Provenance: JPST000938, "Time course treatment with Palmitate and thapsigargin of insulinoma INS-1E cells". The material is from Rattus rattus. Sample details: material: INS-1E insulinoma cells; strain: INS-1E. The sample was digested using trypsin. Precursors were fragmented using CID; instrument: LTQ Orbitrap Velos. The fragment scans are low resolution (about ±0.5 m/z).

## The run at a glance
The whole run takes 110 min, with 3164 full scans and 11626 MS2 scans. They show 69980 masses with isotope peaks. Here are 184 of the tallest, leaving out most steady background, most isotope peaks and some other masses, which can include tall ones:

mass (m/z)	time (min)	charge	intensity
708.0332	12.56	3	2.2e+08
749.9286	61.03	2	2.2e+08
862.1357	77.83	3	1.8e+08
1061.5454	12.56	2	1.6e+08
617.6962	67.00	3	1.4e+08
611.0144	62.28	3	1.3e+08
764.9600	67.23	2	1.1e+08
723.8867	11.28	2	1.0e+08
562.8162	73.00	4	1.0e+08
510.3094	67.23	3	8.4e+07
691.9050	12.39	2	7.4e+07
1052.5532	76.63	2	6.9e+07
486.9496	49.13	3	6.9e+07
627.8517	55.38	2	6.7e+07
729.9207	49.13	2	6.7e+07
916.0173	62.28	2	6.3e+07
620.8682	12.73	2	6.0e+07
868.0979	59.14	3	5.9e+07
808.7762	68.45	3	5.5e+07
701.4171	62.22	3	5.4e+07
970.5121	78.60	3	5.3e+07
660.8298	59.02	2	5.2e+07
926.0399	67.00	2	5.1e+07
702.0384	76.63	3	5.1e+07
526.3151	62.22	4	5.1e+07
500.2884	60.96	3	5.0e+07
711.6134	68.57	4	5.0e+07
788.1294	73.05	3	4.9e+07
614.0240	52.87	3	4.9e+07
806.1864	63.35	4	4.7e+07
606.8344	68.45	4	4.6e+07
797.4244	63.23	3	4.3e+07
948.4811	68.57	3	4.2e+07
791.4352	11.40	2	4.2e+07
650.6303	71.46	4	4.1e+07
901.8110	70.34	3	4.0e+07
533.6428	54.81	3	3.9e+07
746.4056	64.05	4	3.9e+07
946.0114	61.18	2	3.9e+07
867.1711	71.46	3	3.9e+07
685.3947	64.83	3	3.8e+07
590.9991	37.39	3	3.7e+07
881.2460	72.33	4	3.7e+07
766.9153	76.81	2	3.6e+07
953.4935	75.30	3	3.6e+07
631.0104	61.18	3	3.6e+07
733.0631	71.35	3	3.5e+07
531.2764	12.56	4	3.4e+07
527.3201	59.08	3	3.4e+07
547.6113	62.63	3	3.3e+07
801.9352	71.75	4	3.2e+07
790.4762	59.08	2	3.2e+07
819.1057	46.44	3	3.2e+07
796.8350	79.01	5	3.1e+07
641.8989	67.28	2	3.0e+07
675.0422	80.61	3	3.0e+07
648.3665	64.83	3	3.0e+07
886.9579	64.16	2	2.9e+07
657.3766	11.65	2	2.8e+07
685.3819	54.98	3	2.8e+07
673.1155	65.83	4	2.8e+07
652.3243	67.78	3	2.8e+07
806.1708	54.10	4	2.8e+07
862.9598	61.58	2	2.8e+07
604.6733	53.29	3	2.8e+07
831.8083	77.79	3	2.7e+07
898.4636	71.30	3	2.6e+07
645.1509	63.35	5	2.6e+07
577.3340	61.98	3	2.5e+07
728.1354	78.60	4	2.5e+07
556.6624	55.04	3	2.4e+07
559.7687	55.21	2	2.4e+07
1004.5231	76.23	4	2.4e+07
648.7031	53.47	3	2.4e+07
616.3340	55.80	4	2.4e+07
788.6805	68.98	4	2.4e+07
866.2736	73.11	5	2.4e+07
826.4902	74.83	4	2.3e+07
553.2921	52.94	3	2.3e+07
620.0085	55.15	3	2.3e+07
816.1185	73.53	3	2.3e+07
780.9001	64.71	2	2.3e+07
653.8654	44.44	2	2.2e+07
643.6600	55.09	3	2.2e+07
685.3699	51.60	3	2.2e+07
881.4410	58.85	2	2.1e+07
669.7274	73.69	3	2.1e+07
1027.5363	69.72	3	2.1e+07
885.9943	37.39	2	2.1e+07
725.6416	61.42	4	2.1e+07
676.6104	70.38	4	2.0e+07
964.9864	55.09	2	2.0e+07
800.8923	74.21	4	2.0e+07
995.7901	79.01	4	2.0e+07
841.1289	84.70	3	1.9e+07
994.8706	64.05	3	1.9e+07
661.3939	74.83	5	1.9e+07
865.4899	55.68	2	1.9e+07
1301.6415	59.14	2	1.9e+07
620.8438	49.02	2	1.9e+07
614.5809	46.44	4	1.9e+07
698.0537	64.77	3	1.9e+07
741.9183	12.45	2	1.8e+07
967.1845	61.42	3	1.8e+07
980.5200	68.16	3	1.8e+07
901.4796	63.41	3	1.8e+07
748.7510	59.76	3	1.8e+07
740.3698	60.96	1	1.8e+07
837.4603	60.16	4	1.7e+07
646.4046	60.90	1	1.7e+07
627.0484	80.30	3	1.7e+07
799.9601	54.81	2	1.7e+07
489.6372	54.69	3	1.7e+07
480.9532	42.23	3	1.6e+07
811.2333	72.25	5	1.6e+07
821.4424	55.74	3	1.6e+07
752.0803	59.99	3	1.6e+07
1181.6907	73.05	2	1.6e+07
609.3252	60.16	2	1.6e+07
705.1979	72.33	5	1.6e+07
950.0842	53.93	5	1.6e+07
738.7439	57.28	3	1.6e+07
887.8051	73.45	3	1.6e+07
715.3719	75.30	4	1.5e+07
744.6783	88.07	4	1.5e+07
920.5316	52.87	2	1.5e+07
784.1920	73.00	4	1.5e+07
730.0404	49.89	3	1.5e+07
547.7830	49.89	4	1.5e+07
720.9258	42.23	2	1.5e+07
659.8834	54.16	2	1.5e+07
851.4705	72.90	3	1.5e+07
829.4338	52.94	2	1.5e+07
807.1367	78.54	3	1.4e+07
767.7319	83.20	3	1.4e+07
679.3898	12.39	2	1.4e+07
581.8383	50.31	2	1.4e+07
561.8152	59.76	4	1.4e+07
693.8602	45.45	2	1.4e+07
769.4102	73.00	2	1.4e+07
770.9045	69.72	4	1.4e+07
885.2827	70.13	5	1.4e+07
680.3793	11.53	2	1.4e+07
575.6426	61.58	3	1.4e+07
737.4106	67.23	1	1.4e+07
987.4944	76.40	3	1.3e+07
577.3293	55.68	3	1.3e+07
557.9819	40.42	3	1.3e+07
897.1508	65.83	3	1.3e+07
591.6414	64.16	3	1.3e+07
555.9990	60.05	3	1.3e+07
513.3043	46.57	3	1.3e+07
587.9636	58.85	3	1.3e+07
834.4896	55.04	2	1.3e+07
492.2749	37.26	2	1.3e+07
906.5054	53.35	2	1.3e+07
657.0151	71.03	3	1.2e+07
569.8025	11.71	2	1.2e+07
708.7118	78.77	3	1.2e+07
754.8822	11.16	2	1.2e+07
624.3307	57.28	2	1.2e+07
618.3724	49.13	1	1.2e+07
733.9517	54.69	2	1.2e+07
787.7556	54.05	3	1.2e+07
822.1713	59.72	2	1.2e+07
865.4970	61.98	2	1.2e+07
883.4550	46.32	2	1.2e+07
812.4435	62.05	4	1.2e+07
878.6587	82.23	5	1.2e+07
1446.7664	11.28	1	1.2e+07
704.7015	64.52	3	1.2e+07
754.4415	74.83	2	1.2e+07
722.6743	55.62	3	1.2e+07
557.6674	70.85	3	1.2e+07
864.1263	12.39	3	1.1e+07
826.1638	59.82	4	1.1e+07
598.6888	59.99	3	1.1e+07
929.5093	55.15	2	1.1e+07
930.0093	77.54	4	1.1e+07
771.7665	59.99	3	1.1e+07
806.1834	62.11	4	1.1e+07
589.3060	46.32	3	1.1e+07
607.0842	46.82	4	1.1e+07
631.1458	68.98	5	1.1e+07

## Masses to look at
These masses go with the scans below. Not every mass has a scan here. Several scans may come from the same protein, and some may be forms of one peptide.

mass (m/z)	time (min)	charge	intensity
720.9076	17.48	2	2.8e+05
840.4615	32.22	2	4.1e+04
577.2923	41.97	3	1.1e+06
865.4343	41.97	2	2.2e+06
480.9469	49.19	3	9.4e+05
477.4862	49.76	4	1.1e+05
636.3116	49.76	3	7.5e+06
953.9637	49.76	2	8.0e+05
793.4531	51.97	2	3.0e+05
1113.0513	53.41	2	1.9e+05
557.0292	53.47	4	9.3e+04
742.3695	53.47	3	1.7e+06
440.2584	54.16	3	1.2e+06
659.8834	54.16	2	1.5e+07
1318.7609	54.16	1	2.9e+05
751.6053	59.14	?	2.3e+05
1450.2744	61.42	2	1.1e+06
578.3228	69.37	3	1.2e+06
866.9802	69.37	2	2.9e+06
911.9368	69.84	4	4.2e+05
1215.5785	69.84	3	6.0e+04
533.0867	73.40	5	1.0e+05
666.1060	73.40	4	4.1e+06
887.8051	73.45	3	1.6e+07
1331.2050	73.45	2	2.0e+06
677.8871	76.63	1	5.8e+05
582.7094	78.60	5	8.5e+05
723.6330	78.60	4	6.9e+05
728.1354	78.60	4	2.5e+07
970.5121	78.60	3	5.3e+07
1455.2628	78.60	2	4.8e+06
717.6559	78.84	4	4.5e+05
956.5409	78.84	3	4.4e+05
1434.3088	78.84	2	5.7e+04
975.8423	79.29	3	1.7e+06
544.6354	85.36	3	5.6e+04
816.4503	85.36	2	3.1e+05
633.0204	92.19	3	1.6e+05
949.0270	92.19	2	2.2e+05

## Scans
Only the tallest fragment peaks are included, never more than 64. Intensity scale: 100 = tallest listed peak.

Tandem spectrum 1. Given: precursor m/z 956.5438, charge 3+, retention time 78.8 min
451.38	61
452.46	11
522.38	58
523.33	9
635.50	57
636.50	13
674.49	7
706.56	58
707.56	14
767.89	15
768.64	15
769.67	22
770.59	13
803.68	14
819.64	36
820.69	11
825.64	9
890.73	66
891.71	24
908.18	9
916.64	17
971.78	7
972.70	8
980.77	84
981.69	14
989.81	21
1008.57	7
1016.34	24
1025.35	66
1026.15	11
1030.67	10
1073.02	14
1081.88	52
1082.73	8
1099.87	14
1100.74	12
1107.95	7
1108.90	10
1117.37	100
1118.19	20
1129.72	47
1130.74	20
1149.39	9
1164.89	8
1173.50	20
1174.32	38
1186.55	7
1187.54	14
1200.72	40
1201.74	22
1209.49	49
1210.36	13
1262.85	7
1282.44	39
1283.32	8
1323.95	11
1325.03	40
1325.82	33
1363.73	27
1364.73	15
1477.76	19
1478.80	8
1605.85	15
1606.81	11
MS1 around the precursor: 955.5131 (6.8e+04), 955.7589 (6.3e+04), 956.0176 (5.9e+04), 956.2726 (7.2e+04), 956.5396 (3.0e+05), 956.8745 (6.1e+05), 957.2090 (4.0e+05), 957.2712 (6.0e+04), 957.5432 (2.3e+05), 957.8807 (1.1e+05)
Sequence: (itraq8)-QLQELNVAYNGAGDTVALALAK(itraq8) (prob. 0.99)
Protein: NLR family member X1 (Nlrx1, Q5FVQ8, Rattus norvegicus)
Assigned peaks: [(1117.37, "b19^2"), (980.77, "b16-H2O^2"), (890.73, "y6"), (1025.35, "b17^2"), (451.38, "y1"), (706.56, "y4"), (522.38, "y2"), (635.50, "y3"), (1081.88, "b18^2"), (1209.49, "b21^2"), (1129.72, "b7"), (1200.72, "b8"), (819.64, "y5"), (1363.73, "b9"), (891.71, "y6+i"), (1201.74, "b8+i"), (989.81, "y7 or b16^2"), (1130.74, "b7+i"), (1477.76, "b10"), (916.64, "b5"), (767.89, "b11^2"), (1364.73, "b9+i"), (1605.85, "b12"), (803.68, "b12^2"), (707.56, "y4+i"), (636.50, "y3+i"), (820.69, "y5+i"), (452.46, "y1+i"), (1606.81, "b12+i"), (1030.67, "b6"), (523.33, "y2+i"), (825.64, "y14-H2O^2"), (1478.80, "b10+i"), (1164.89, "b20-H2O^2"), (972.70, "y7-NH3"), (1107.95, "b19-H2O^2"), (674.49, "b3"), (1262.85, "y10"), (971.78, "y7-H2O")]

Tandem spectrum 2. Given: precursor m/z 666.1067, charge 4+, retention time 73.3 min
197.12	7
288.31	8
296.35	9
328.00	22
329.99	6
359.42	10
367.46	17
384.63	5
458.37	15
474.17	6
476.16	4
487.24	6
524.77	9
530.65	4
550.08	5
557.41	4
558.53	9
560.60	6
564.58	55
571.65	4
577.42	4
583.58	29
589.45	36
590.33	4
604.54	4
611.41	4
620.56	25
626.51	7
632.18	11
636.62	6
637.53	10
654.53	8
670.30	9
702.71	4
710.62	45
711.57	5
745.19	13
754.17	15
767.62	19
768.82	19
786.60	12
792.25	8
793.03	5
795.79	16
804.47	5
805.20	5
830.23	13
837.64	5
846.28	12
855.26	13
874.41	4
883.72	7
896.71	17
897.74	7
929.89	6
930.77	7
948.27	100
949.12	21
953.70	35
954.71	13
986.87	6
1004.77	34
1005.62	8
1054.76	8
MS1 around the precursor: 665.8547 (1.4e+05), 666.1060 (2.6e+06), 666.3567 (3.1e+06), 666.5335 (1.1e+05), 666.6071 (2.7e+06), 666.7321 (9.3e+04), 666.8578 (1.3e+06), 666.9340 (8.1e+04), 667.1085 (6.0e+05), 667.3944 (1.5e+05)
Sequence: (itraq8)-SHELSDFGLESTTGEIPVVAIR (prob. 0.99)
Protein: Protein disulfide-isomerase A3 (Pdia3, P11598, Rattus norvegicus)
Assigned peaks: [(948.27, "b15^2"), (710.62, "b10^2"), (589.45, "b8^2"), (953.70, "y9"), (1004.77, "b16^2"), (328.00, "y6^2"), (767.62, "y7"), (896.71, "y8"), (458.37, "y4"), (754.17, "b11^2"), (745.19, "b11-H2O^2"), (855.26, "b13^2"), (954.71, "y9+i"), (846.28, "b13-H2O^2"), (637.53, "y6-NH3"), (359.42, "y3"), (1054.76, "y10"), (288.31, "y2"), (654.53, "y6"), (883.72, "b14^2"), (897.74, "y8+i"), (804.47, "b12^2"), (557.41, "y5")]

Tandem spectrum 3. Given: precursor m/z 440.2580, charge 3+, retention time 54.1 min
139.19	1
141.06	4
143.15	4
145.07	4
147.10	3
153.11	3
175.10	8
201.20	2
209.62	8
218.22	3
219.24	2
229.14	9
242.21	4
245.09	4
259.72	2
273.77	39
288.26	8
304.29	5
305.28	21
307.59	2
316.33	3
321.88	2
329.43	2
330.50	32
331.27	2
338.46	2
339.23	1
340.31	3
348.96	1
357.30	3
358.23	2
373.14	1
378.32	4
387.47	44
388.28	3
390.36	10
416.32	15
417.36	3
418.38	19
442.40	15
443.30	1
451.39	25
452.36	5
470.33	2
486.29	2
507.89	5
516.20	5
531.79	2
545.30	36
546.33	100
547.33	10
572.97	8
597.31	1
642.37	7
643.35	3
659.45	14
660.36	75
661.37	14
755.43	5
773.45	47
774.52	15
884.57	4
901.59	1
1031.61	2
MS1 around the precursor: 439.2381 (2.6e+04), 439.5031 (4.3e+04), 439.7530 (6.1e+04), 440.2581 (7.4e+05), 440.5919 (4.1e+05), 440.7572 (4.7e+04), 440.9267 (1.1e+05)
Sequence: (itraq8)-LQIDEQLR (prob. 0.99)
Protein: Fragile X messenger ribonucleoprotein 1 (Fmr1, Q80WE1, Rattus norvegicus) (or a close relative)
Assigned peaks: [(546.33, "b2"), (660.36, "y5"), (773.45, "y6"), (387.47, "y6^2"), (545.30, "y4"), (330.50, "y5^2 or b3^2"), (451.39, "y7^2"), (418.38, "b1"), (442.40, "y7-H2O^2"), (416.32, "y3"), (659.45, "b3"), (661.37, "y5+i"), (547.33, "b2+i"), (390.36, "a1"), (209.62, "b1^2"), (288.26, "y2"), (572.97, "b7^2"), (175.10, "y1"), (755.43, "y6-H2O"), (417.36, "y3+i"), (1031.61, "b6"), (901.59, "y7")]

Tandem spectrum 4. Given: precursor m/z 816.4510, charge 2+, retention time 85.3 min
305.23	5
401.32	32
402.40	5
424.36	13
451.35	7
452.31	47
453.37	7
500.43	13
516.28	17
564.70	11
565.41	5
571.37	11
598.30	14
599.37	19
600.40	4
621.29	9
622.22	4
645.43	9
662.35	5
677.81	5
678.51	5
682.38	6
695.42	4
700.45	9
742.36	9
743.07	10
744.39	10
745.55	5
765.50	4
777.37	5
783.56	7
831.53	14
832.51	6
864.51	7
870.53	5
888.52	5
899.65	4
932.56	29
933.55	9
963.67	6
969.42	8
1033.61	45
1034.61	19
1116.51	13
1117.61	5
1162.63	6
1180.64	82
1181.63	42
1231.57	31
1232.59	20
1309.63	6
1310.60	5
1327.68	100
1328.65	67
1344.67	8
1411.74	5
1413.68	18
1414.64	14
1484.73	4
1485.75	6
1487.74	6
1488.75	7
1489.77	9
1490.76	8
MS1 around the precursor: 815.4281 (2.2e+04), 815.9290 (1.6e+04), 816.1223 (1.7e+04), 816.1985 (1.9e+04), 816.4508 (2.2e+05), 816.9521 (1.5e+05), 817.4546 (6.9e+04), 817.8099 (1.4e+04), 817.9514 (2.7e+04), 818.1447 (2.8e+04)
Sequence: (itraq8)-FFTTSVEDLLR (prob. 0.99)
Protein: Nesprin-2 (Syne2, A0A8I5ZNW6, Rattus norvegicus)
Assigned peaks: [(1180.64, "y10"), (452.31, "b1"), (1033.61, "y9"), (1181.63, "y10+i"), (401.32, "y3"), (1231.57, "b8"), (932.56, "y8"), (1232.59, "b8+i"), (599.37, "b2"), (1034.61, "y9+i"), (516.28, "y4"), (831.53, "y7"), (424.36, "a1"), (1116.51, "b7"), (571.37, "a2"), (744.39, "y6"), (645.43, "y5"), (700.45, "b3"), (933.55, "y8+i"), (1344.67, "b9"), (783.56, "b4-H2O"), (453.37, "b1+i"), (1162.63, "y10-H2O"), (832.51, "y7+i"), (682.38, "b3-H2O"), (402.40, "y3+i"), (888.52, "b5"), (1117.61, "b7+i"), (870.53, "b5-H2O"), (745.55, "y6+i"), (600.40, "b2+i")]

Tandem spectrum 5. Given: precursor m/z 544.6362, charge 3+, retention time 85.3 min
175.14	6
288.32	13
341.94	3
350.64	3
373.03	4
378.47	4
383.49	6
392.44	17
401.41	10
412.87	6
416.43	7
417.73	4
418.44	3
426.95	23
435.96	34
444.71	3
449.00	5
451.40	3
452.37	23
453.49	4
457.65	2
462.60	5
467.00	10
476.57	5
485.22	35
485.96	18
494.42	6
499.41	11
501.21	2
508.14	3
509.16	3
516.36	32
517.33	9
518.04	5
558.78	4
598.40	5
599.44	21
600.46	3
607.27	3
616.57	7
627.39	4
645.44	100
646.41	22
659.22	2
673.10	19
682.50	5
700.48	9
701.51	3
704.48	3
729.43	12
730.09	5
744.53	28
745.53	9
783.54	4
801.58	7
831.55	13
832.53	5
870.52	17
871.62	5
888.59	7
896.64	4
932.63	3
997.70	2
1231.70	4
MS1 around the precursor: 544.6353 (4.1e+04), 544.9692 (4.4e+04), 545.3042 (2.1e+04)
Same neutral mass as scan 4, at another charge and at about the same time. The peaks in common include scan 4's b5, b8, y3, y4, y5, y6, y7 and y8.
Sequence: (itraq8)-FFTTSVEDLLR (prob. 0.99)
Protein: Nesprin-2 (Syne2, A0A8I5ZNW6, Rattus norvegicus)
Assigned peaks: [(645.44, "y5"), (485.22, "b6-H2O^2"), (435.96, "b5-H2O^2"), (516.36, "y4"), (744.53, "y6"), (452.37, "b1"), (646.41, "y5+i"), (599.44, "b2"), (673.10, "b9^2"), (870.52, "b5-H2O"), (288.32, "y2"), (831.55, "y7"), (729.43, "b10^2"), (499.41, "y4-NH3"), (401.41, "y3"), (467.00, "y8^2"), (745.53, "y6+i"), (700.48, "b3"), (888.59, "b5"), (416.43, "y7^2"), (801.58, "b4"), (616.57, "b8^2"), (494.42, "b6^2"), (175.14, "y1"), (832.53, "y7+i"), (871.62, "b5-H2O+i"), (682.50, "b3-H2O"), (783.54, "b4-H2O"), (627.39, "y5-H2O"), (453.49, "b1+i"), (1231.70, "b8"), (373.03, "y6^2"), (600.46, "b2+i"), (932.63, "y8"), (701.51, "b3+i")]

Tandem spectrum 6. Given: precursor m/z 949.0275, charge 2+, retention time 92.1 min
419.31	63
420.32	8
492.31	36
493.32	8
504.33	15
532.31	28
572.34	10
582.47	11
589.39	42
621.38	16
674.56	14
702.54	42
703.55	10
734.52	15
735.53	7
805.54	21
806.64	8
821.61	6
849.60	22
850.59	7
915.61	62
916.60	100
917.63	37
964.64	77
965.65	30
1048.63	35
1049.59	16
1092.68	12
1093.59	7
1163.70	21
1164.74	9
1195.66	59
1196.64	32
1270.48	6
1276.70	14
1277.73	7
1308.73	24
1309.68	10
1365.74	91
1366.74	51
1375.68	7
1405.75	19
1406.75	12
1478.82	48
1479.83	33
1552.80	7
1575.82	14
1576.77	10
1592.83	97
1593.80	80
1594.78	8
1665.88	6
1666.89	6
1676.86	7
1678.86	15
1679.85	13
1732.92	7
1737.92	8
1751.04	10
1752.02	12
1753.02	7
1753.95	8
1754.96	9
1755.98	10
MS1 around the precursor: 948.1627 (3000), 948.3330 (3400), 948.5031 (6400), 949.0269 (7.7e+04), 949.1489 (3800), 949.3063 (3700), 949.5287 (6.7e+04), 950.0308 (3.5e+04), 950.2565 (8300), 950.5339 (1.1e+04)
Sequence: (itraq8)-NLGLFDQALEFLGR (prob. 0.99)
Protein: Angiopoietin-like 8 (Angptl8, A0A8I6A1K9, Rattus norvegicus)
Assigned peaks: [(1365.74, "y12"), (964.64, "b6"), (419.31, "b1"), (1195.66, "y10"), (1366.74, "y12+i"), (1478.82, "y13"), (702.54, "b4"), (589.39, "b3"), (492.31, "y4"), (1048.63, "y9"), (1479.83, "y13+i"), (1196.64, "y10+i"), (965.65, "b6+i"), (532.31, "b2"), (1308.73, "y11"), (849.60, "b5"), (805.54, "y7"), (1163.70, "b8"), (1405.75, "b10"), (621.38, "y5"), (1049.59, "y9+i"), (734.52, "y6"), (504.33, "a2"), (1276.70, "b9"), (674.56, "a4 or y12-H2O^2"), (1092.68, "b7"), (1406.75, "b10+i"), (572.34, "b3-NH3"), (703.55, "b4+i"), (1309.68, "y11+i"), (1164.74, "b8+i"), (420.32, "b1+i"), (493.32, "y4+i"), (806.64, "y7+i"), (735.53, "y6+i"), (850.59, "b5+i"), (1277.73, "b9+i"), (1552.80, "b11"), (1093.59, "b7+i"), (1666.89, "b12+i"), (821.61, "a5"), (1665.88, "b12")]

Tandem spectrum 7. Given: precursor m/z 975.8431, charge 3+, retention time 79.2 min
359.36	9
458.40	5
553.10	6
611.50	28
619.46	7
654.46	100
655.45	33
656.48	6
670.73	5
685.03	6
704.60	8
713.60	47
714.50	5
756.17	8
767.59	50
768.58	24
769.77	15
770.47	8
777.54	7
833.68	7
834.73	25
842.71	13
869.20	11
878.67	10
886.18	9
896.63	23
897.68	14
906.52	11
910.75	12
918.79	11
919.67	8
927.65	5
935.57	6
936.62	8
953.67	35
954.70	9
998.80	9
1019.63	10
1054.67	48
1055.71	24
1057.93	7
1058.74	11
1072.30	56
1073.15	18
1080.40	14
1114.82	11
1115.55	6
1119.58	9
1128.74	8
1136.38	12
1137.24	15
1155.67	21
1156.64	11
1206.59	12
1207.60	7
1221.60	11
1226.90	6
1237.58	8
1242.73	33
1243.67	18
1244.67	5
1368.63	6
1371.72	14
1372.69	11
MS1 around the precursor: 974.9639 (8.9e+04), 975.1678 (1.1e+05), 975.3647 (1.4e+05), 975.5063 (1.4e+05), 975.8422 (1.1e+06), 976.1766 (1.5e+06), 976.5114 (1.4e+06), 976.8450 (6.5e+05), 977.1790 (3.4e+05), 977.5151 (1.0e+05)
Sequence: unknown

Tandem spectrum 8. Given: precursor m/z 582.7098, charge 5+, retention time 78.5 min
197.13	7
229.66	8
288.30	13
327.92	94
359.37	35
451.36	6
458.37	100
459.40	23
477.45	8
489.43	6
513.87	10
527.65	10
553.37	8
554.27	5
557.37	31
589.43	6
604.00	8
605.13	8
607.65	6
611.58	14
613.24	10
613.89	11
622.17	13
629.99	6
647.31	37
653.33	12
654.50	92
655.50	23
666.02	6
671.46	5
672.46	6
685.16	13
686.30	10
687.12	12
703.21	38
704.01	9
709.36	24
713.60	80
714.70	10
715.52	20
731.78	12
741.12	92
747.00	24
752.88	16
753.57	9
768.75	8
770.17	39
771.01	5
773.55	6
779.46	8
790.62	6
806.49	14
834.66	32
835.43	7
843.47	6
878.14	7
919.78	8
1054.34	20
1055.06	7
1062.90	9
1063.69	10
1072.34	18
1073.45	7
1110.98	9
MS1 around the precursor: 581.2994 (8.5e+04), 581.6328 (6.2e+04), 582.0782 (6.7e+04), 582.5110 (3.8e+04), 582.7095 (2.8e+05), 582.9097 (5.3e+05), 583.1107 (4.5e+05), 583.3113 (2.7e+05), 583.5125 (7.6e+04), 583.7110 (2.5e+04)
Compared with scan 2, the neutral mass is about 248.11 Da heavier. Shared peaks include that scan's y2, y3, y4, y5, y6 and y6^2. Shifted by that mass, divided by the ion's charge: scan 2's b8^2 to 713.60 (b10^2 here), b10^2 to 834.66 (b12^2 here), b11^2 to 878.14 (b13^2 here), b15^2 to 1072.34 (b17^2 here).
Sequence: (itraq8)-TFSHELSDFGLESTTGEIPVVAIR (prob. 0.99)
Protein: Protein disulfide-isomerase A3 (Pdia3, P11598, Rattus norvegicus)
Assigned peaks: [(458.37, "y4"), (327.92, "y6^2"), (654.50, "y6"), (713.60, "b10^2"), (770.17, "b11^2"), (359.37, "y3"), (834.66, "b12^2"), (557.37, "y5"), (655.50, "y6+i"), (459.40, "y4+i"), (1072.34, "b17^2"), (611.58, "b8^2"), (288.30, "y2"), (685.16, "b9^2"), (622.17, "y12^2"), (553.37, "b2"), (477.45, "y9^2"), (919.78, "b14-H2O^2"), (229.66, "y4^2"), (878.14, "b13^2")]

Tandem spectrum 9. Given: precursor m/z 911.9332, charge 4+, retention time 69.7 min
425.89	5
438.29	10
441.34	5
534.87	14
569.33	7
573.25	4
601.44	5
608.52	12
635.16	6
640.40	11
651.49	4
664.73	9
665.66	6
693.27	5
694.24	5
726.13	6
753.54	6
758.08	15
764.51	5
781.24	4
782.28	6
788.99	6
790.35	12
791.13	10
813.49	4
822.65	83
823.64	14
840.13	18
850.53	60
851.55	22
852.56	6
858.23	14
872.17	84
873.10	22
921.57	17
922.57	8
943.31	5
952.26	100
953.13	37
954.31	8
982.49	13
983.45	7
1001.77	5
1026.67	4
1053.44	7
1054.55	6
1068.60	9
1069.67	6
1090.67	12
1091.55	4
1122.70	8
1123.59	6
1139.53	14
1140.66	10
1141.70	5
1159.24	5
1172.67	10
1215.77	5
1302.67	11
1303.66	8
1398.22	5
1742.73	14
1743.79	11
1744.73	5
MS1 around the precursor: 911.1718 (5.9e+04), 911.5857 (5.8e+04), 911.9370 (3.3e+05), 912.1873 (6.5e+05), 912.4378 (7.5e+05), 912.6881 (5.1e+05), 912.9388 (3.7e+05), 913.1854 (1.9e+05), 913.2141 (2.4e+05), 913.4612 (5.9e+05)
Sequence: (itraq8)-LRSYEDM(ox)IGEEVPPDQYYW(diox)APLAQHER (prob. 0.90)
Protein: Catenin delta 1 (Ctnnd1, A0ABK0LIE1, Rattus norvegicus)
Assigned peaks: [(952.26, "y15^2"), (872.17, "b12^2"), (822.65, "b11^2"), (850.53, "y7"), (851.55, "y7+i"), (921.57, "y8"), (758.08, "b10^2"), (534.87, "b6^2"), (1139.53, "y9"), (608.52, "b7^2"), (1090.67, "b16^2"), (640.40, "y5"), (1302.67, "y10"), (1140.66, "y9+i"), (1068.60, "b6"), (664.73, "b8^2"), (1303.66, "y10+i"), (922.57, "y8+i"), (569.33, "y4"), (1069.67, "b6+i"), (753.54, "y6"), (441.34, "y3"), (1001.77, "y16^2"), (1398.22, "b20^2"), (1159.24, "y19^2"), (425.89, "y7^2"), (1026.67, "b15^2")]

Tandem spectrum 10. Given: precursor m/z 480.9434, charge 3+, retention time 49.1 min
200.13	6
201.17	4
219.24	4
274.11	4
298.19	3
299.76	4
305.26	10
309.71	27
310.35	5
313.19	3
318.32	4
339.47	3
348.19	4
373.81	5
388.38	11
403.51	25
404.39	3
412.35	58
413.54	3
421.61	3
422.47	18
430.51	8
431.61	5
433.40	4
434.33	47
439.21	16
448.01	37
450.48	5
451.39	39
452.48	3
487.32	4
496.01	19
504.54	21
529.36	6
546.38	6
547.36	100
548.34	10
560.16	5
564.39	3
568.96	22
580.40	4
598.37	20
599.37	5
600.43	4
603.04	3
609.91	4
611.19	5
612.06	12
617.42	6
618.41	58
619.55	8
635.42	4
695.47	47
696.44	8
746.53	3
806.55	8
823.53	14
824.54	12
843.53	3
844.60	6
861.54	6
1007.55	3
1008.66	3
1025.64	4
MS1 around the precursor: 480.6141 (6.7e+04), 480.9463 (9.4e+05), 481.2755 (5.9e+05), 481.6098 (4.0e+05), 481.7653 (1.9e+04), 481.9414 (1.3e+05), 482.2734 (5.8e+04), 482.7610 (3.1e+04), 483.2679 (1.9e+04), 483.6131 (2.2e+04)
Sequence: (itraq8)-IEAENEK(itraq8) (prob. 0.60); (itraq8)-LEAENEK(itraq8) (prob. 0.30); (itraq8)-EIAENEK(itraq8) (prob. 0.05)
Protein: Fragile X messenger ribonucleoprotein 1 (Fmr1, Q80WE1, Rattus norvegicus)
Assigned peaks for the first candidate: [(547.36, "b2"), (412.35, "y4^2"), (618.41, "b3"), (434.33, "y1-NH3"), (451.39, "y1"), (448.01, "y5^2"), (309.71, "b3^2"), (403.51, "y4-H2O^2"), (496.01, "b6^2"), (422.47, "b5-H2O^2"), (439.21, "y5-H2O^2 or y5-NH3^2"), (823.53, "y4"), (548.34, "b2+i"), (619.55, "b3+i"), (861.54, "b5"), (529.36, "b2-H2O"), (433.40, "y1-H2O"), (580.40, "y2"), (452.48, "y1+i"), (843.53, "b5-H2O")]

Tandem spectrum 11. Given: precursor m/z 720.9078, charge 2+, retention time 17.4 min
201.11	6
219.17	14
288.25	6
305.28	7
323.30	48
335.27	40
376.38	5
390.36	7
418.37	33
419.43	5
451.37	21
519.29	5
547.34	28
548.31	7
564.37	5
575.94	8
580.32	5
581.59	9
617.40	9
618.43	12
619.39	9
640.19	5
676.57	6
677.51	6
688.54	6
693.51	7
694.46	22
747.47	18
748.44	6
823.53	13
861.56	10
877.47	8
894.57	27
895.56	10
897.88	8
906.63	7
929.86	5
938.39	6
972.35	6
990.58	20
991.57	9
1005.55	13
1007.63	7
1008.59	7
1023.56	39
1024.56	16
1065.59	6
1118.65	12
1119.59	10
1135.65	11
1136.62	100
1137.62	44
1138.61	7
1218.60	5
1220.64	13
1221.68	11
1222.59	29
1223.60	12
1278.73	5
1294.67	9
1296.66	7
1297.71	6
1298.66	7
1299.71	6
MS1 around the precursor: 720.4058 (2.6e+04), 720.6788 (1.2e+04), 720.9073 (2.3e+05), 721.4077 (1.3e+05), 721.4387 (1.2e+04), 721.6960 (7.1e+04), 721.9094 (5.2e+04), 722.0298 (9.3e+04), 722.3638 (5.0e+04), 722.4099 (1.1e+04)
Sequence: (itraq8)-IEAENEK(itraq8) (prob. 0.65); (itraq8)-LEAENEK(itraq8) (prob. 0.30)
Leucine and isoleucine cannot be told apart here.
Protein: Fragile X messenger ribonucleoprotein 1 (Fmr1, Q80WE1, Rattus norvegicus)
Assigned peaks for the first candidate: [(1023.56, "y6"), (418.37, "b1"), (547.34, "b2"), (894.57, "y5"), (694.46, "y3"), (451.37, "y1"), (990.58, "b6"), (747.47, "b4"), (1024.56, "y6+i"), (823.53, "y4"), (1005.55, "y6-H2O"), (618.43, "b3"), (861.56, "b5"), (895.56, "y5+i"), (991.57, "b6+i"), (877.47, "y5-NH3"), (548.31, "b2+i"), (390.36, "a1"), (748.44, "b4+i"), (676.57, "y3-H2O"), (419.43, "b1+i"), (519.29, "a2"), (580.32, "y2")]

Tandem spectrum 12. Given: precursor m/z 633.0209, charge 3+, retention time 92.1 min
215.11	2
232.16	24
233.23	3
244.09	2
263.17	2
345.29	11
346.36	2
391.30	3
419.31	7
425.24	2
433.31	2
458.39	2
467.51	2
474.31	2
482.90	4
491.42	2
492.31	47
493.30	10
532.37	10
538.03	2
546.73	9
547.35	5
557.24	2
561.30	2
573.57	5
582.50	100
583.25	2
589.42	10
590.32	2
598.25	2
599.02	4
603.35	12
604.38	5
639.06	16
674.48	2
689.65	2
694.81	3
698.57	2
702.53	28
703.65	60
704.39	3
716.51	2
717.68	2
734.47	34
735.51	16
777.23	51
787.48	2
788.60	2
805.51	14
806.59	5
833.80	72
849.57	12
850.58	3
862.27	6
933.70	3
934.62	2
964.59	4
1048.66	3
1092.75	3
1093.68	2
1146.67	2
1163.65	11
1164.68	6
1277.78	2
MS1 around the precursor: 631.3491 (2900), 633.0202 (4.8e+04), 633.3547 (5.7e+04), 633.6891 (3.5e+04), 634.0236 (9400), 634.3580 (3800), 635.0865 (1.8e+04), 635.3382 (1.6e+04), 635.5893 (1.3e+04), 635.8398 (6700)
The same neutral mass as scan 6, at another charge and at about the same time. Recurring here: that scan's b5, b6, b7, b8, y4, y6, y7 and y9.
Sequence: (itraq8)-NLGLFDQALEFLGR (prob. 0.99)
Protein: Angiopoietin-like 8 (Angptl8, A0A8I6A1K9, Rattus norvegicus)
Assigned peaks: [(582.50, "b8^2"), (833.80, "b12^2"), (703.65, "b10^2"), (777.23, "b11^2"), (492.31, "y4"), (734.47, "y6"), (702.53, "b4"), (232.16, "y2"), (639.06, "b9^2"), (735.51, "y6+i"), (805.51, "y7"), (849.57, "b5"), (603.35, "y5-H2O"), (345.29, "y3"), (1163.65, "b8"), (493.30, "y4+i"), (589.42, "b3"), (532.37, "b2"), (546.73, "b7^2"), (419.31, "b1"), (862.27, "b13^2"), (1164.68, "b8+i"), (573.57, "b8-H2O^2"), (806.59, "y7+i"), (964.59, "b6"), (1092.75, "b7"), (391.30, "a1"), (1048.66, "y9"), (850.58, "b5+i"), (933.70, "y8"), (598.25, "y10^2"), (1093.68, "b7+i"), (474.31, "y4-H2O"), (215.11, "y2-NH3"), (590.32, "b3+i")]

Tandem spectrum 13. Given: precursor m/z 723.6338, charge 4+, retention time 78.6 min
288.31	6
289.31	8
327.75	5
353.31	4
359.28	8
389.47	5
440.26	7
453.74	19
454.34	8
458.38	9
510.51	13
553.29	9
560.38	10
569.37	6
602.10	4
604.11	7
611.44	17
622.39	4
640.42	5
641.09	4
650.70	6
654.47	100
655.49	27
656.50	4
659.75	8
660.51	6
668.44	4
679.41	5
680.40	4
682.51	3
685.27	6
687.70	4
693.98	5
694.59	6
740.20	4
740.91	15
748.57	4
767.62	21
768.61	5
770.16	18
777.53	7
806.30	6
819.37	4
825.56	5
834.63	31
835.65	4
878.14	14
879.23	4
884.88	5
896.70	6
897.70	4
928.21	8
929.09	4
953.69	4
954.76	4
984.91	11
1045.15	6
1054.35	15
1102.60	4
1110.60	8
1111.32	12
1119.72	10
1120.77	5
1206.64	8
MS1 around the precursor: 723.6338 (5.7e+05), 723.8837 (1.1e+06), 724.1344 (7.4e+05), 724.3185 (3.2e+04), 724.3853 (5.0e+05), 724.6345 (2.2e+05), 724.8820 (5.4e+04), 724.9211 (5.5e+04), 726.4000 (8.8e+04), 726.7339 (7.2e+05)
Sequence: (itraq8)-TFSHELSDFGLESTT(-h2o)GEIPVVAIR (prob. 0.45); (itraq8)-TFSHELSDFGLEST(-h2o)TGEIPVVAIR (prob. 0.35)
Positional isomers that this scan does not fully resolve.
Protein: Protein disulfide-isomerase A3 (Pdia3, P11598, Rattus norvegicus)
Assigned peaks for the first candidate: [(654.47, "y6"), (834.63, "b12^2"), (655.49, "y6+i"), (767.62, "y7"), (453.74, "b5^2"), (770.16, "b11^2"), (611.44, "b8^2"), (1054.35, "b17-H2O^2"), (878.14, "b13^2"), (510.51, "b6^2"), (1119.72, "b18^2 or y11-H2O"), (553.29, "b2"), (458.38, "y4"), (928.21, "y18-H2O^2 or b14^2"), (359.28, "y3"), (777.53, "b4"), (896.70, "y8"), (288.31, "y2"), (569.37, "y11^2"), (640.42, "b3"), (327.75, "y6^2"), (768.61, "y7+i"), (953.69, "y9"), (622.39, "b3-H2O"), (897.70, "y8+i")]

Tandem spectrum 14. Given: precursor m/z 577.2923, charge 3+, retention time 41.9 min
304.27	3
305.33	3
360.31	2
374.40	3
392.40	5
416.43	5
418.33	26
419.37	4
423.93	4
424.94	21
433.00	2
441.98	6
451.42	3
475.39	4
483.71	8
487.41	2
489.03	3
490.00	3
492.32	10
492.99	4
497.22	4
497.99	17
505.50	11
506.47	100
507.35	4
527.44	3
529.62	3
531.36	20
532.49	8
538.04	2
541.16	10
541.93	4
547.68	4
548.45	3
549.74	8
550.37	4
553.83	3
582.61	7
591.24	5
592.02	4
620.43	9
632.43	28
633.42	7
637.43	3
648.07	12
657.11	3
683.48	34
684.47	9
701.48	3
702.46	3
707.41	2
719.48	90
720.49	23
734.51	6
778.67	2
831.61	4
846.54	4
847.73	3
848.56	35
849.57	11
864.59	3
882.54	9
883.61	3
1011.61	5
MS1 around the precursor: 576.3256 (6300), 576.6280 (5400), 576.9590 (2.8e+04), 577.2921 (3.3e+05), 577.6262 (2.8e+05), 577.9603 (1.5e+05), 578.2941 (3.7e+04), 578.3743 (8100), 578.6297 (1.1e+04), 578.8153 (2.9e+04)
Sequence: (itraq8)-SLDNNYSTLNER (prob. 0.99)
Protein: Catenin delta 1 (Ctnnd1, A0ABK0LIE1, Rattus norvegicus)
Assigned peaks: [(506.47, "b6^2"), (719.48, "y6"), (848.56, "b5"), (632.43, "y5"), (418.33, "y3"), (720.49, "y6+i"), (424.94, "b5^2"), (531.36, "y4"), (648.07, "b9-H2O^2"), (849.57, "b5+i"), (505.50, "b2"), (541.16, "b7-H2O^2"), (620.43, "b3"), (882.54, "y7"), (532.49, "y4+i"), (633.42, "y5+i"), (734.51, "b4"), (441.98, "y7^2"), (392.40, "b1"), (1011.61, "b6"), (419.37, "y3+i"), (304.27, "y2"), (883.61, "y7+i"), (487.41, "b2-H2O"), (360.31, "y6^2")]

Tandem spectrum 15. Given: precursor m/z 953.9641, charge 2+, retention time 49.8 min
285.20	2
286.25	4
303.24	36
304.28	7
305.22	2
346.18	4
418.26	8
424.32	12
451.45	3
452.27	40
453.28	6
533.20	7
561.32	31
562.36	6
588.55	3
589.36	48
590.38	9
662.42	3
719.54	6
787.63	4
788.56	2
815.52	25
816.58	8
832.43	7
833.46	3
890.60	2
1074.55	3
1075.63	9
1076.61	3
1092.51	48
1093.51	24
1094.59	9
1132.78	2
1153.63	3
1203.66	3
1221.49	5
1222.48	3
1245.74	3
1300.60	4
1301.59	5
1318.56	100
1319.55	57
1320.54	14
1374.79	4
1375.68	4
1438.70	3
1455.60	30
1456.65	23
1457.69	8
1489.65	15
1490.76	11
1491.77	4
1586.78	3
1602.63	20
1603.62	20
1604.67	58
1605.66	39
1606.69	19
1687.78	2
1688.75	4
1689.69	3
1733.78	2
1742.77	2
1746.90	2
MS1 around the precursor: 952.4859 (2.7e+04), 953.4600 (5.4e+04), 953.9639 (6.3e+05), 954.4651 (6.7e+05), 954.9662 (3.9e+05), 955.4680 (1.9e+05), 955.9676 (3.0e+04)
Sequence: (itraq8)-FHPEPYGLEDDQR (prob. 0.99)
Protein: Catenin delta 1 (Ctnnd1, A0ABK0LIE1, Rattus norvegicus)
Assigned peaks: [(1318.56, "y11"), (1604.67, "b11"), (1319.55, "y11+i"), (589.36, "b2"), (1092.51, "y9"), (452.27, "b1"), (1605.66, "b11+i"), (303.24, "y2"), (561.32, "a2"), (1455.60, "y12"), (815.52, "b4"), (1093.51, "y9+i"), (1456.65, "y12+i"), (1489.65, "b10"), (424.32, "a1"), (1490.76, "b10+i"), (590.38, "b2+i"), (1075.63, "b6"), (418.26, "y3"), (816.58, "b4+i"), (832.43, "y7"), (533.20, "y4"), (453.28, "b1+i"), (1221.49, "y10"), (1301.59, "y11-NH3"), (1374.79, "b9"), (1300.60, "y11-H2O"), (1375.68, "b9+i"), (286.25, "y2-NH3"), (1222.48, "y10+i"), (1076.61, "b6+i"), (833.46, "y7+i"), (662.42, "y5"), (1438.70, "y12-NH3"), (1074.55, "y9-H2O"), (1203.66, "y10-H2O"), (1586.78, "b11-H2O"), (1245.74, "b8"), (285.20, "y2-H2O")]

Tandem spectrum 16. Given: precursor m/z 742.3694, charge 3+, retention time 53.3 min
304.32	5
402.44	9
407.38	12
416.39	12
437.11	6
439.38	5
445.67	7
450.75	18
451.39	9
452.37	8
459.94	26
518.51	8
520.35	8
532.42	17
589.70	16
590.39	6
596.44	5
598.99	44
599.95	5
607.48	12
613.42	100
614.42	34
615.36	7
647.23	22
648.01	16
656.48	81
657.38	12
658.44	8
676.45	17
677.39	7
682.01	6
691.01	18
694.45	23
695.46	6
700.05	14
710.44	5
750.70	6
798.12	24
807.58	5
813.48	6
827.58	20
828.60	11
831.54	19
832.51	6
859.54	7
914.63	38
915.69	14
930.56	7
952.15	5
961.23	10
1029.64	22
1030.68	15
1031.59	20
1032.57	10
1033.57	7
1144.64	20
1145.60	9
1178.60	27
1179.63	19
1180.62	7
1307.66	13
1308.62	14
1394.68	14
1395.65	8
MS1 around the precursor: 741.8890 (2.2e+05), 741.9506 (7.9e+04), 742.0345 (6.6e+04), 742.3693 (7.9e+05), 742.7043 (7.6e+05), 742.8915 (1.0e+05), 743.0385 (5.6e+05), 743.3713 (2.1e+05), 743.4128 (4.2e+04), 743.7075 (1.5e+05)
Sequence: (itraq8)-SQSSHSYDDSTLPLIDR (prob. 0.99)
Protein: Catenin delta 1 (Ctnnd1, A0ABK0LIE1, Rattus norvegicus)
Assigned peaks: [(613.42, "y5"), (656.48, "b9^2"), (598.99, "b8^2"), (914.63, "y8"), (614.42, "y5+i"), (1178.60, "b8-H2O"), (459.94, "b6^2"), (798.12, "b12-H2O^2"), (694.45, "b4"), (1029.64, "y9"), (1144.64, "y10"), (827.58, "y7"), (1179.63, "b8-H2O+i"), (831.54, "b5"), (691.01, "b10-H2O^2"), (676.45, "b4-H2O"), (1030.68, "y9+i"), (915.69, "y8+i"), (700.05, "b10^2"), (1394.68, "y12"), (1307.66, "y11"), (416.39, "b5^2"), (607.48, "b3"), (828.60, "y7+i"), (1145.60, "y10+i"), (520.35, "b2"), (1395.65, "y12+i"), (813.48, "b5-H2O"), (695.46, "b4+i"), (832.51, "b5+i"), (750.70, "b11^2"), (304.32, "b3^2"), (596.44, "y5-NH3")]

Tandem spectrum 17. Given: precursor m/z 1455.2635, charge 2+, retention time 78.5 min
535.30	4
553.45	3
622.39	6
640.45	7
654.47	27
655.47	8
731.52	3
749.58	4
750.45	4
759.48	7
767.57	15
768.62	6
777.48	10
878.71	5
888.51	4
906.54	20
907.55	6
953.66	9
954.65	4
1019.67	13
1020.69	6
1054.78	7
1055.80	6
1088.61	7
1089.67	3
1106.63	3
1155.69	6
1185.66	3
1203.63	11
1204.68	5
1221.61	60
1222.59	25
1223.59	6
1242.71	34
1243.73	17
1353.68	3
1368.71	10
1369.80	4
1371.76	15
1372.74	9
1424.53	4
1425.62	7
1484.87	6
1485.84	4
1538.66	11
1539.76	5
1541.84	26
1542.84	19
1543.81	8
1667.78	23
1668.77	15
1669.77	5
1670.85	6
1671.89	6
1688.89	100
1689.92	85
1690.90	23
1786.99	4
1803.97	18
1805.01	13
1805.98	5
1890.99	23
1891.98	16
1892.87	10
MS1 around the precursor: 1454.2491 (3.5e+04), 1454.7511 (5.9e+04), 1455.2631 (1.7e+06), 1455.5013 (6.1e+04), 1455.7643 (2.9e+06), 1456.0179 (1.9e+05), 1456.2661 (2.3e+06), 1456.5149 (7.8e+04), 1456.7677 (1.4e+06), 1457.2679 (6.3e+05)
Against scan 2, the neutral mass is about 248.11 Da heavier. The peaks in common include that scan's y6, y7, y9 and y10.
Sequence: (itraq8)-TFSHELSDFGLESTTGEIPVVAIR (prob. 0.99)
Protein: Protein disulfide-isomerase A3 (Pdia3, P11598, Rattus norvegicus)
Assigned peaks: [(1688.89, "y16"), (1689.92, "y16+i"), (1221.61, "b8"), (1242.71, "y12"), (654.47, "y6"), (1541.84, "y15"), (1222.59, "b8+i"), (1667.78, "b12"), (1890.99, "y18"), (906.54, "b5"), (1542.84, "y15+i"), (1803.97, "y17"), (1243.73, "y12+i"), (1891.98, "y18+i"), (1668.77, "b12+i"), (1371.76, "y13"), (767.57, "y7"), (1805.01, "y17+i"), (1019.67, "b6"), (1538.66, "b11"), (1203.63, "b8-H2O"), (777.48, "b4"), (1368.71, "b9"), (953.66, "y9"), (1372.74, "y13+i"), (655.47, "y6+i"), (1088.61, "b7-H2O"), (640.45, "b3"), (1425.62, "b10"), (1054.78, "y10"), (759.48, "b4-H2O"), (1484.87, "y14"), (768.62, "y7+i"), (622.39, "b3-H2O"), (907.55, "b5+i"), (1155.69, "y11"), (1670.85, "y16-H2O"), (1055.80, "y10+i"), (1020.69, "b6+i"), (1204.68, "b8-H2O+i"), (1539.76, "b11+i"), (1369.80, "b9+i"), (888.51, "b5-H2O"), (535.30, "b2-H2O"), (954.65, "y9+i"), (1485.84, "y14+i"), (1786.99, "y17-NH3"), (1089.67, "b7-H2O+i"), (553.45, "b2"), (1106.63, "b7"), (1353.68, "y13-H2O")]

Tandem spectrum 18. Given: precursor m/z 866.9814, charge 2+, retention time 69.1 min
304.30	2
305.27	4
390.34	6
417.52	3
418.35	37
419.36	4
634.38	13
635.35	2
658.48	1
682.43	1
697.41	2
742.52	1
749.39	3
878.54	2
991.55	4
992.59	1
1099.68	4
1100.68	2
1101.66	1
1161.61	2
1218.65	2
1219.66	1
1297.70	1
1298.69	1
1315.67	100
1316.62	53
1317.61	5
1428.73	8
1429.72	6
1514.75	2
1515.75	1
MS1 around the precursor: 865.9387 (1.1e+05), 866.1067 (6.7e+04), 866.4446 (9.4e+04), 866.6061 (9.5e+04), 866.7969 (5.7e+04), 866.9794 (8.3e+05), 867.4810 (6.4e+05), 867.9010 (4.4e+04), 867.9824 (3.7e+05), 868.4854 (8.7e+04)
Sequence: (itraq8)-IPGGIIEDSC(cam)VLR (prob. 0.99)
Protein: T-complex protein 1 subunit gamma (Cct3, Q6P502, Rattus norvegicus)
Assigned peaks: [(1315.67, "y12"), (1316.62, "y12+i"), (418.35, "b1"), (634.38, "y5"), (1428.73, "b11-NH3"), (390.34, "a1"), (1429.72, "b11-NH3+i"), (1099.68, "b8"), (991.55, "y8"), (419.36, "b1+i"), (749.39, "y6"), (1218.65, "y11"), (635.35, "y5+i"), (1100.68, "b8+i"), (1161.61, "y10"), (992.59, "y8+i"), (1219.66, "y11+i"), (1298.69, "y12-NH3"), (1297.70, "y12-H2O"), (742.52, "b5")]

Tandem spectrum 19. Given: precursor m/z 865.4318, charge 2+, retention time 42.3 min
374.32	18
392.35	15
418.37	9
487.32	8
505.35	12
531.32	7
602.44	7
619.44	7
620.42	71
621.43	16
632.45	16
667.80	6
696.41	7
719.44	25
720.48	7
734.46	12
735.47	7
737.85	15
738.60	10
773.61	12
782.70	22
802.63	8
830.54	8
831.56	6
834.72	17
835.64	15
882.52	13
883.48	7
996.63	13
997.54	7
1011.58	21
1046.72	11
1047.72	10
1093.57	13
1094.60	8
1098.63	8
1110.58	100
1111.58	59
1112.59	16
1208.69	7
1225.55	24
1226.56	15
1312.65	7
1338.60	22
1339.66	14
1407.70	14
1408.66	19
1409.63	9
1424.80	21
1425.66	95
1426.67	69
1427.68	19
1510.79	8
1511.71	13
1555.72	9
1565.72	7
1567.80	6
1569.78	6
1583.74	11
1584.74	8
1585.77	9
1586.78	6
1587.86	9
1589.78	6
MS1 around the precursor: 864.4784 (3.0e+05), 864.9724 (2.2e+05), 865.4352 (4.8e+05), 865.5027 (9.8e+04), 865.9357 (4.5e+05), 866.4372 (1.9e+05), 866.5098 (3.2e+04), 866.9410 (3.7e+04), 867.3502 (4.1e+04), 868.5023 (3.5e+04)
Same neutral mass as scan 14, at another charge and at about the same time. The peaks in common include that scan's b3, b4, b6, y3, y4, y5, y6 and y7.
Sequence: (itraq8)-SLDNNYSTLNER (prob. 0.99)
Protein: Catenin delta 1 (Ctnnd1, A0ABK0LIE1, Rattus norvegicus)
Assigned peaks: [(1110.58, "y9"), (620.42, "b3"), (1111.58, "y9+i"), (719.44, "y6"), (1225.55, "y10"), (1338.60, "y11"), (1011.58, "b6"), (1408.66, "b10-H2O"), (621.43, "b3+i"), (632.45, "y5"), (392.35, "b1"), (1226.56, "y10+i"), (1339.66, "y11+i"), (1093.57, "y9-NH3"), (996.63, "y8"), (882.52, "y7"), (505.35, "b2"), (734.46, "b4"), (1555.72, "b11"), (1409.63, "b10-H2O+i"), (418.37, "y3"), (487.32, "b2-H2O"), (830.54, "b5-H2O"), (1094.60, "y9-NH3+i"), (1098.63, "b7"), (1208.69, "y10-NH3"), (735.47, "b4+i"), (720.48, "y6+i"), (883.48, "y7+i"), (531.32, "y4"), (1312.65, "b9"), (997.54, "y8+i"), (602.44, "b3-H2O")]

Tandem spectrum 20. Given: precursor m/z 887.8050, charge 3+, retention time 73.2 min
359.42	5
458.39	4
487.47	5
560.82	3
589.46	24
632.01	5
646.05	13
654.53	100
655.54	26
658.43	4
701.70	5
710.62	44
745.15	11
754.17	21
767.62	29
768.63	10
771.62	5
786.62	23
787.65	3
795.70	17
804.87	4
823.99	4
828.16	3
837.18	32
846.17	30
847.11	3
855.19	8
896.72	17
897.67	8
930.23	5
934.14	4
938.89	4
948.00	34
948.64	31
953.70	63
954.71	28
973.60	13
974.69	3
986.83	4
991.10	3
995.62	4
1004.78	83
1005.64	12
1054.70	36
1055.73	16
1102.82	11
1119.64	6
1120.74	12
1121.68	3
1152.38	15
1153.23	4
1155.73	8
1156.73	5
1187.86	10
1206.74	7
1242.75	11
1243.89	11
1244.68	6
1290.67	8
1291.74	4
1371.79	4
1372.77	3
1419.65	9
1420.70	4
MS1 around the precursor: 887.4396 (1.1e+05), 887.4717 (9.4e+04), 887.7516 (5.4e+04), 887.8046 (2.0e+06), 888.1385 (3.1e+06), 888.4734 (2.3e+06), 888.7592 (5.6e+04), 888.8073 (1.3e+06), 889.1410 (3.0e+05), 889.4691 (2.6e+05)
The same neutral mass as scan 2, in a different charge state and at about the same time. Shared peaks include scan 2's b16^2, y3, y4, y6, y7, y8, y9 and y10.
Sequence: (itraq8)-SHELSDFGLESTTGEIPVVAIR (prob. 0.99)
Protein: Protein disulfide-isomerase A3 (Pdia3, P11598, Rattus norvegicus)
Assigned peaks: [(654.53, "y6"), (1004.78, "b16^2"), (953.70, "y9"), (710.62, "b10^2"), (1054.70, "y10"), (948.00, "b15^2"), (846.17, "b13-H2O^2"), (767.62, "y7"), (954.71, "y9+i"), (655.54, "y6+i"), (589.46, "b8^2"), (754.17, "b11^2"), (896.72, "y8"), (795.70, "b12-H2O^2"), (1055.73, "y10+i"), (1152.38, "b19^2"), (646.05, "b9^2"), (973.60, "b6"), (1120.74, "b7"), (1242.75, "y12"), (745.15, "b11-H2O^2"), (1102.82, "b18^2"), (1243.89, "y12+i"), (768.63, "y7+i"), (1187.86, "b20^2"), (1419.65, "b10"), (855.19, "b13^2"), (897.67, "y8+i"), (1290.67, "b9"), (1155.73, "y11"), (487.47, "b6^2"), (359.42, "y3"), (1156.73, "y11+i"), (1420.70, "b10+i"), (995.62, "b16-H2O^2"), (1291.74, "b9+i"), (458.39, "y4"), (658.43, "b3"), (1371.79, "y13"), (974.69, "b6+i"), (1121.68, "b7+i"), (560.82, "b7^2"), (1372.77, "y13+i")]

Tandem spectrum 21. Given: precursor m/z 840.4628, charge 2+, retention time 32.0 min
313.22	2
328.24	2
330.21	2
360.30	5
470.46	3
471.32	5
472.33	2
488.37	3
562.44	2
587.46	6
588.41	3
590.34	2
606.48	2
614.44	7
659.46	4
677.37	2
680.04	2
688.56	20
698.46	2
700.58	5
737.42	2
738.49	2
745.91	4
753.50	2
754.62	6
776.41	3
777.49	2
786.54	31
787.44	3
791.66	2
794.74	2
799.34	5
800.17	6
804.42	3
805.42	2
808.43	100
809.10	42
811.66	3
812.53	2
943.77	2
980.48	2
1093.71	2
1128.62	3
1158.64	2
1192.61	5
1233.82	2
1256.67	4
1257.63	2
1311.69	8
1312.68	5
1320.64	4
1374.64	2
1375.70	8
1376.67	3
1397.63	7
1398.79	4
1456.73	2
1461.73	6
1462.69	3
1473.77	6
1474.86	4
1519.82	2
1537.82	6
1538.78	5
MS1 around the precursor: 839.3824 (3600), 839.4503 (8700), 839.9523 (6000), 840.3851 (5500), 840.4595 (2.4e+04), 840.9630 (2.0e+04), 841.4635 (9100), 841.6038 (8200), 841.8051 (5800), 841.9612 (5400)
Sequence: unknown

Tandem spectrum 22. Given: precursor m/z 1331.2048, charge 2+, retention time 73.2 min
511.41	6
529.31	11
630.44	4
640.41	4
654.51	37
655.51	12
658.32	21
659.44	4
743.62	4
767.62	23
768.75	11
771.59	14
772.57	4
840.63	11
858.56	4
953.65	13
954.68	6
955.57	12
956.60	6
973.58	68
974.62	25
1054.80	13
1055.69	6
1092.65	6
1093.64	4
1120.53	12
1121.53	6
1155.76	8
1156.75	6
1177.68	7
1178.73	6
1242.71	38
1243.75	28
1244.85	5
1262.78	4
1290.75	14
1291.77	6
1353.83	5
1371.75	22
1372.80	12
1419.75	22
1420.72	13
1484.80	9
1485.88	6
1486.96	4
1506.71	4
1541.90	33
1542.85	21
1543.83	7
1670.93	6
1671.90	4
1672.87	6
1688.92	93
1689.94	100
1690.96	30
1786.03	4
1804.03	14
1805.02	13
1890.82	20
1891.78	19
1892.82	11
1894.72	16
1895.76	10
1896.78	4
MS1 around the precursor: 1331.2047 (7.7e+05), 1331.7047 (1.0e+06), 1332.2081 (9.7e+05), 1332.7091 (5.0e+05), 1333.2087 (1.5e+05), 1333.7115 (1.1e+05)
Same neutral mass as scan 20, in a different charge state and at about the same time. Recurring here: scan 20's b10, y6, y7, y9, y10, y11, y12 and y13.
Sequence: (itraq8)-SHELSDFGLESTTGEIPVVAIR (prob. 0.99)
Protein: Protein disulfide-isomerase A3 (Pdia3, P11598, Rattus norvegicus)
Assigned peaks: [(1689.94, "y16+i"), (1688.92, "y16"), (973.58, "b6"), (1242.71, "y12"), (654.51, "y6"), (1541.90, "y15"), (1243.75, "y12+i"), (974.62, "b6+i"), (767.62, "y7"), (1419.75, "b10"), (1371.75, "y13"), (1542.85, "y15+i"), (658.32, "b3"), (771.59, "b4"), (1804.03, "y17"), (1290.75, "b9"), (1054.80, "y10"), (1420.72, "b10+i"), (1805.02, "y17+i"), (953.65, "y9"), (955.57, "b6-H2O"), (1372.80, "y13+i"), (655.51, "y6+i"), (1120.53, "b7"), (529.31, "b2"), (768.75, "y7+i"), (840.63, "b5-H2O"), (1484.80, "y14"), (1155.76, "y11"), (1177.68, "b8"), (1291.77, "b9+i"), (1055.69, "y10+i"), (1092.65, "a7"), (511.41, "b2-H2O"), (954.68, "y9+i"), (1485.88, "y14+i"), (1156.75, "y11+i"), (1178.73, "b8+i"), (956.60, "b6-H2O+i"), (1670.93, "y16-H2O"), (1121.53, "b7+i"), (1353.83, "y13-H2O"), (1506.71, "b11"), (640.41, "b3-H2O"), (1262.78, "a9"), (659.44, "b3+i"), (1786.03, "y17-H2O"), (630.44, "a3"), (772.57, "b4+i"), (858.56, "b5")]

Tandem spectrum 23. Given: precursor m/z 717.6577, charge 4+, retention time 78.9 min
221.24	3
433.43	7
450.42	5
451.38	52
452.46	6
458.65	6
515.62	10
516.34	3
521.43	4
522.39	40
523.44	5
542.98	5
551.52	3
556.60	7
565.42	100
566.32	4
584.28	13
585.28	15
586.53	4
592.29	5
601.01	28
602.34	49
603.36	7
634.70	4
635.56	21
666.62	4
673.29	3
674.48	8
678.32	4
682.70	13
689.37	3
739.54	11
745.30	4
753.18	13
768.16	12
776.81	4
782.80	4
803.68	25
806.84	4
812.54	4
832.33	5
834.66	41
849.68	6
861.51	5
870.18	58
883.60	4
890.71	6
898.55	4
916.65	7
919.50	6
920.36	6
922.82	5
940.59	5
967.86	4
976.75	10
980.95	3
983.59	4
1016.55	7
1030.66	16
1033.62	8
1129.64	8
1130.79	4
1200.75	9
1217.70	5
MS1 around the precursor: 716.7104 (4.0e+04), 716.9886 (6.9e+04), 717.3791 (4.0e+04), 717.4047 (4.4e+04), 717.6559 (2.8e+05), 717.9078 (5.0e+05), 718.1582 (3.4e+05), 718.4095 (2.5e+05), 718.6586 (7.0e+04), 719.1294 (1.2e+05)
The same neutral mass as scan 1, at another charge and at about the same time. The peaks in common include scan 1's b7, b8, b11^2, b12^2, y1, y2, y3 and y6.
Sequence: (itraq8)-QLQELNVAYNGAGDTVALALAK(itraq8) (prob. 0.99)
Protein: NLR family member X1 (Nlrx1, Q5FVQ8, Rattus norvegicus)
Assigned peaks: [(565.42, "b7^2"), (870.18, "y15^2"), (451.38, "y1"), (834.66, "y14^2"), (522.39, "y2"), (601.01, "b8^2"), (803.68, "b12^2"), (635.56, "y3"), (1030.66, "b6"), (753.18, "y13^2"), (682.70, "b9^2"), (768.16, "b11^2"), (739.54, "b10^2"), (976.75, "y17^2"), (1200.75, "b8"), (1129.64, "b7"), (674.48, "b3"), (916.65, "b5"), (919.50, "y16^2"), (452.46, "y1+i"), (890.71, "y6"), (523.44, "y2+i"), (1130.79, "b7+i"), (898.55, "b5-H2O")]

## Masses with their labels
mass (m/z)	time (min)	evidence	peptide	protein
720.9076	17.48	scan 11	(itraq8)-IEAENEK(itraq8) (I or L uncertain)	Fmr1
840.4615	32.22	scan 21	unknown	-
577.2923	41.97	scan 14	(itraq8)-SLDNNYSTLNER	Ctnnd1
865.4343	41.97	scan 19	(itraq8)-SLDNNYSTLNER	Ctnnd1
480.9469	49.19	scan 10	(itraq8)-IEAENEK(itraq8) (I or L uncertain)	Fmr1
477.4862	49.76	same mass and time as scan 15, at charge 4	(itraq8)-FHPEPYGLEDDQR	Ctnnd1
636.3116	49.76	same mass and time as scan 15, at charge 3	(itraq8)-FHPEPYGLEDDQR	Ctnnd1
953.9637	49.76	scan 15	(itraq8)-FHPEPYGLEDDQR	Ctnnd1
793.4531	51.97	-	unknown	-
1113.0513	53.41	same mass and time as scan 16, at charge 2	(itraq8)-SQSSHSYDDSTLPLIDR	Ctnnd1
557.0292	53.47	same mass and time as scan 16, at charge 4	(itraq8)-SQSSHSYDDSTLPLIDR	Ctnnd1
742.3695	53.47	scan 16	(itraq8)-SQSSHSYDDSTLPLIDR	Ctnnd1
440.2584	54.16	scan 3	(itraq8)-LQIDEQLR	Fmr1 (or a close relative)
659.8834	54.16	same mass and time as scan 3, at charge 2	(itraq8)-LQIDEQLR	Fmr1 (or a close relative)
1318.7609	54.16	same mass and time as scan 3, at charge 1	(itraq8)-LQIDEQLR	Fmr1 (or a close relative)
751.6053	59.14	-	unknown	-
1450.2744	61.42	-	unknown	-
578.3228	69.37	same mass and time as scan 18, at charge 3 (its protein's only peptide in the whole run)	(itraq8)-IPGGIIEDSC(cam)VLR	Cct3 (rests on one peptide)
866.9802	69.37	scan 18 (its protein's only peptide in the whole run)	(itraq8)-IPGGIIEDSC(cam)VLR	Cct3 (rests on one peptide)
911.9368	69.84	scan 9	(itraq8)-LRSYEDM(ox)IGEEVPPDQYYW(diox)APLAQHER	Ctnnd1
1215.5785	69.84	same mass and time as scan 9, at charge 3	(itraq8)-LRSYEDM(ox)IGEEVPPDQYYW(diox)APLAQHER	Ctnnd1
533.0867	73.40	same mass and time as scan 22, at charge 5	(itraq8)-SHELSDFGLESTTGEIPVVAIR	Pdia3
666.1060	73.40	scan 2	(itraq8)-SHELSDFGLESTTGEIPVVAIR	Pdia3
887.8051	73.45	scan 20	(itraq8)-SHELSDFGLESTTGEIPVVAIR	Pdia3
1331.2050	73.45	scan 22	(itraq8)-SHELSDFGLESTTGEIPVVAIR	Pdia3
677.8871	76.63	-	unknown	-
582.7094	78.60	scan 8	(itraq8)-TFSHELSDFGLESTTGEIPVVAIR	Pdia3
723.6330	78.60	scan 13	(itraq8)-TFSHELSDFGLESTT(-h2o)GEIPVVAIR (site uncertain)	Pdia3
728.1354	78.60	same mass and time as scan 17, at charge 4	(itraq8)-TFSHELSDFGLESTTGEIPVVAIR	Pdia3
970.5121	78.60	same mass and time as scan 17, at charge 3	(itraq8)-TFSHELSDFGLESTTGEIPVVAIR	Pdia3
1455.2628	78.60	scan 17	(itraq8)-TFSHELSDFGLESTTGEIPVVAIR	Pdia3
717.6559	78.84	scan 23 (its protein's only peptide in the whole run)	(itraq8)-QLQELNVAYNGAGDTVALALAK(itraq8)	Nlrx1 (rests on one peptide)
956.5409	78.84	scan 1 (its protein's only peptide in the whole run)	(itraq8)-QLQELNVAYNGAGDTVALALAK(itraq8)	Nlrx1 (rests on one peptide)
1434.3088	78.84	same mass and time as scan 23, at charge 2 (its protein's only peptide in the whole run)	(itraq8)-QLQELNVAYNGAGDTVALALAK(itraq8)	Nlrx1 (rests on one peptide)
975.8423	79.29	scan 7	unknown	-
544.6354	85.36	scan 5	(itraq8)-FFTTSVEDLLR	Syne2
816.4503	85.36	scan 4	(itraq8)-FFTTSVEDLLR	Syne2
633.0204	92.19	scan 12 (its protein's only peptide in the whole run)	(itraq8)-NLGLFDQALEFLGR	Angptl8 (rests on one peptide)
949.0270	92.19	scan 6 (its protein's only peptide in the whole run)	(itraq8)-NLGLFDQALEFLGR	Angptl8 (rests on one peptide)

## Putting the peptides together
- Scans 2, 8, 13, 17, 20 and 22: 2 peptides of Protein disulfide-isomerase A3 (Pdia3, P11598, Rattus norvegicus). These scans cover residues 306-329 of its 505 residues.
- Scans 3, 10 and 11: 2 peptides of Fragile X messenger ribonucleoprotein 1 (Fmr1, Q80WE1, Rattus norvegicus). These scans cover residues 318-324 and 413-420 of its 593 residues. 1 of the peptides could also come from a close relative.
- Scans 9, 14, 15, 16 and 19: 4 peptides of Catenin delta 1 (Ctnnd1, A0ABK0LIE1, Rattus norvegicus). These scans cover residues 275-287, 318-344, 859-875 and 899-910 of its 967 residues.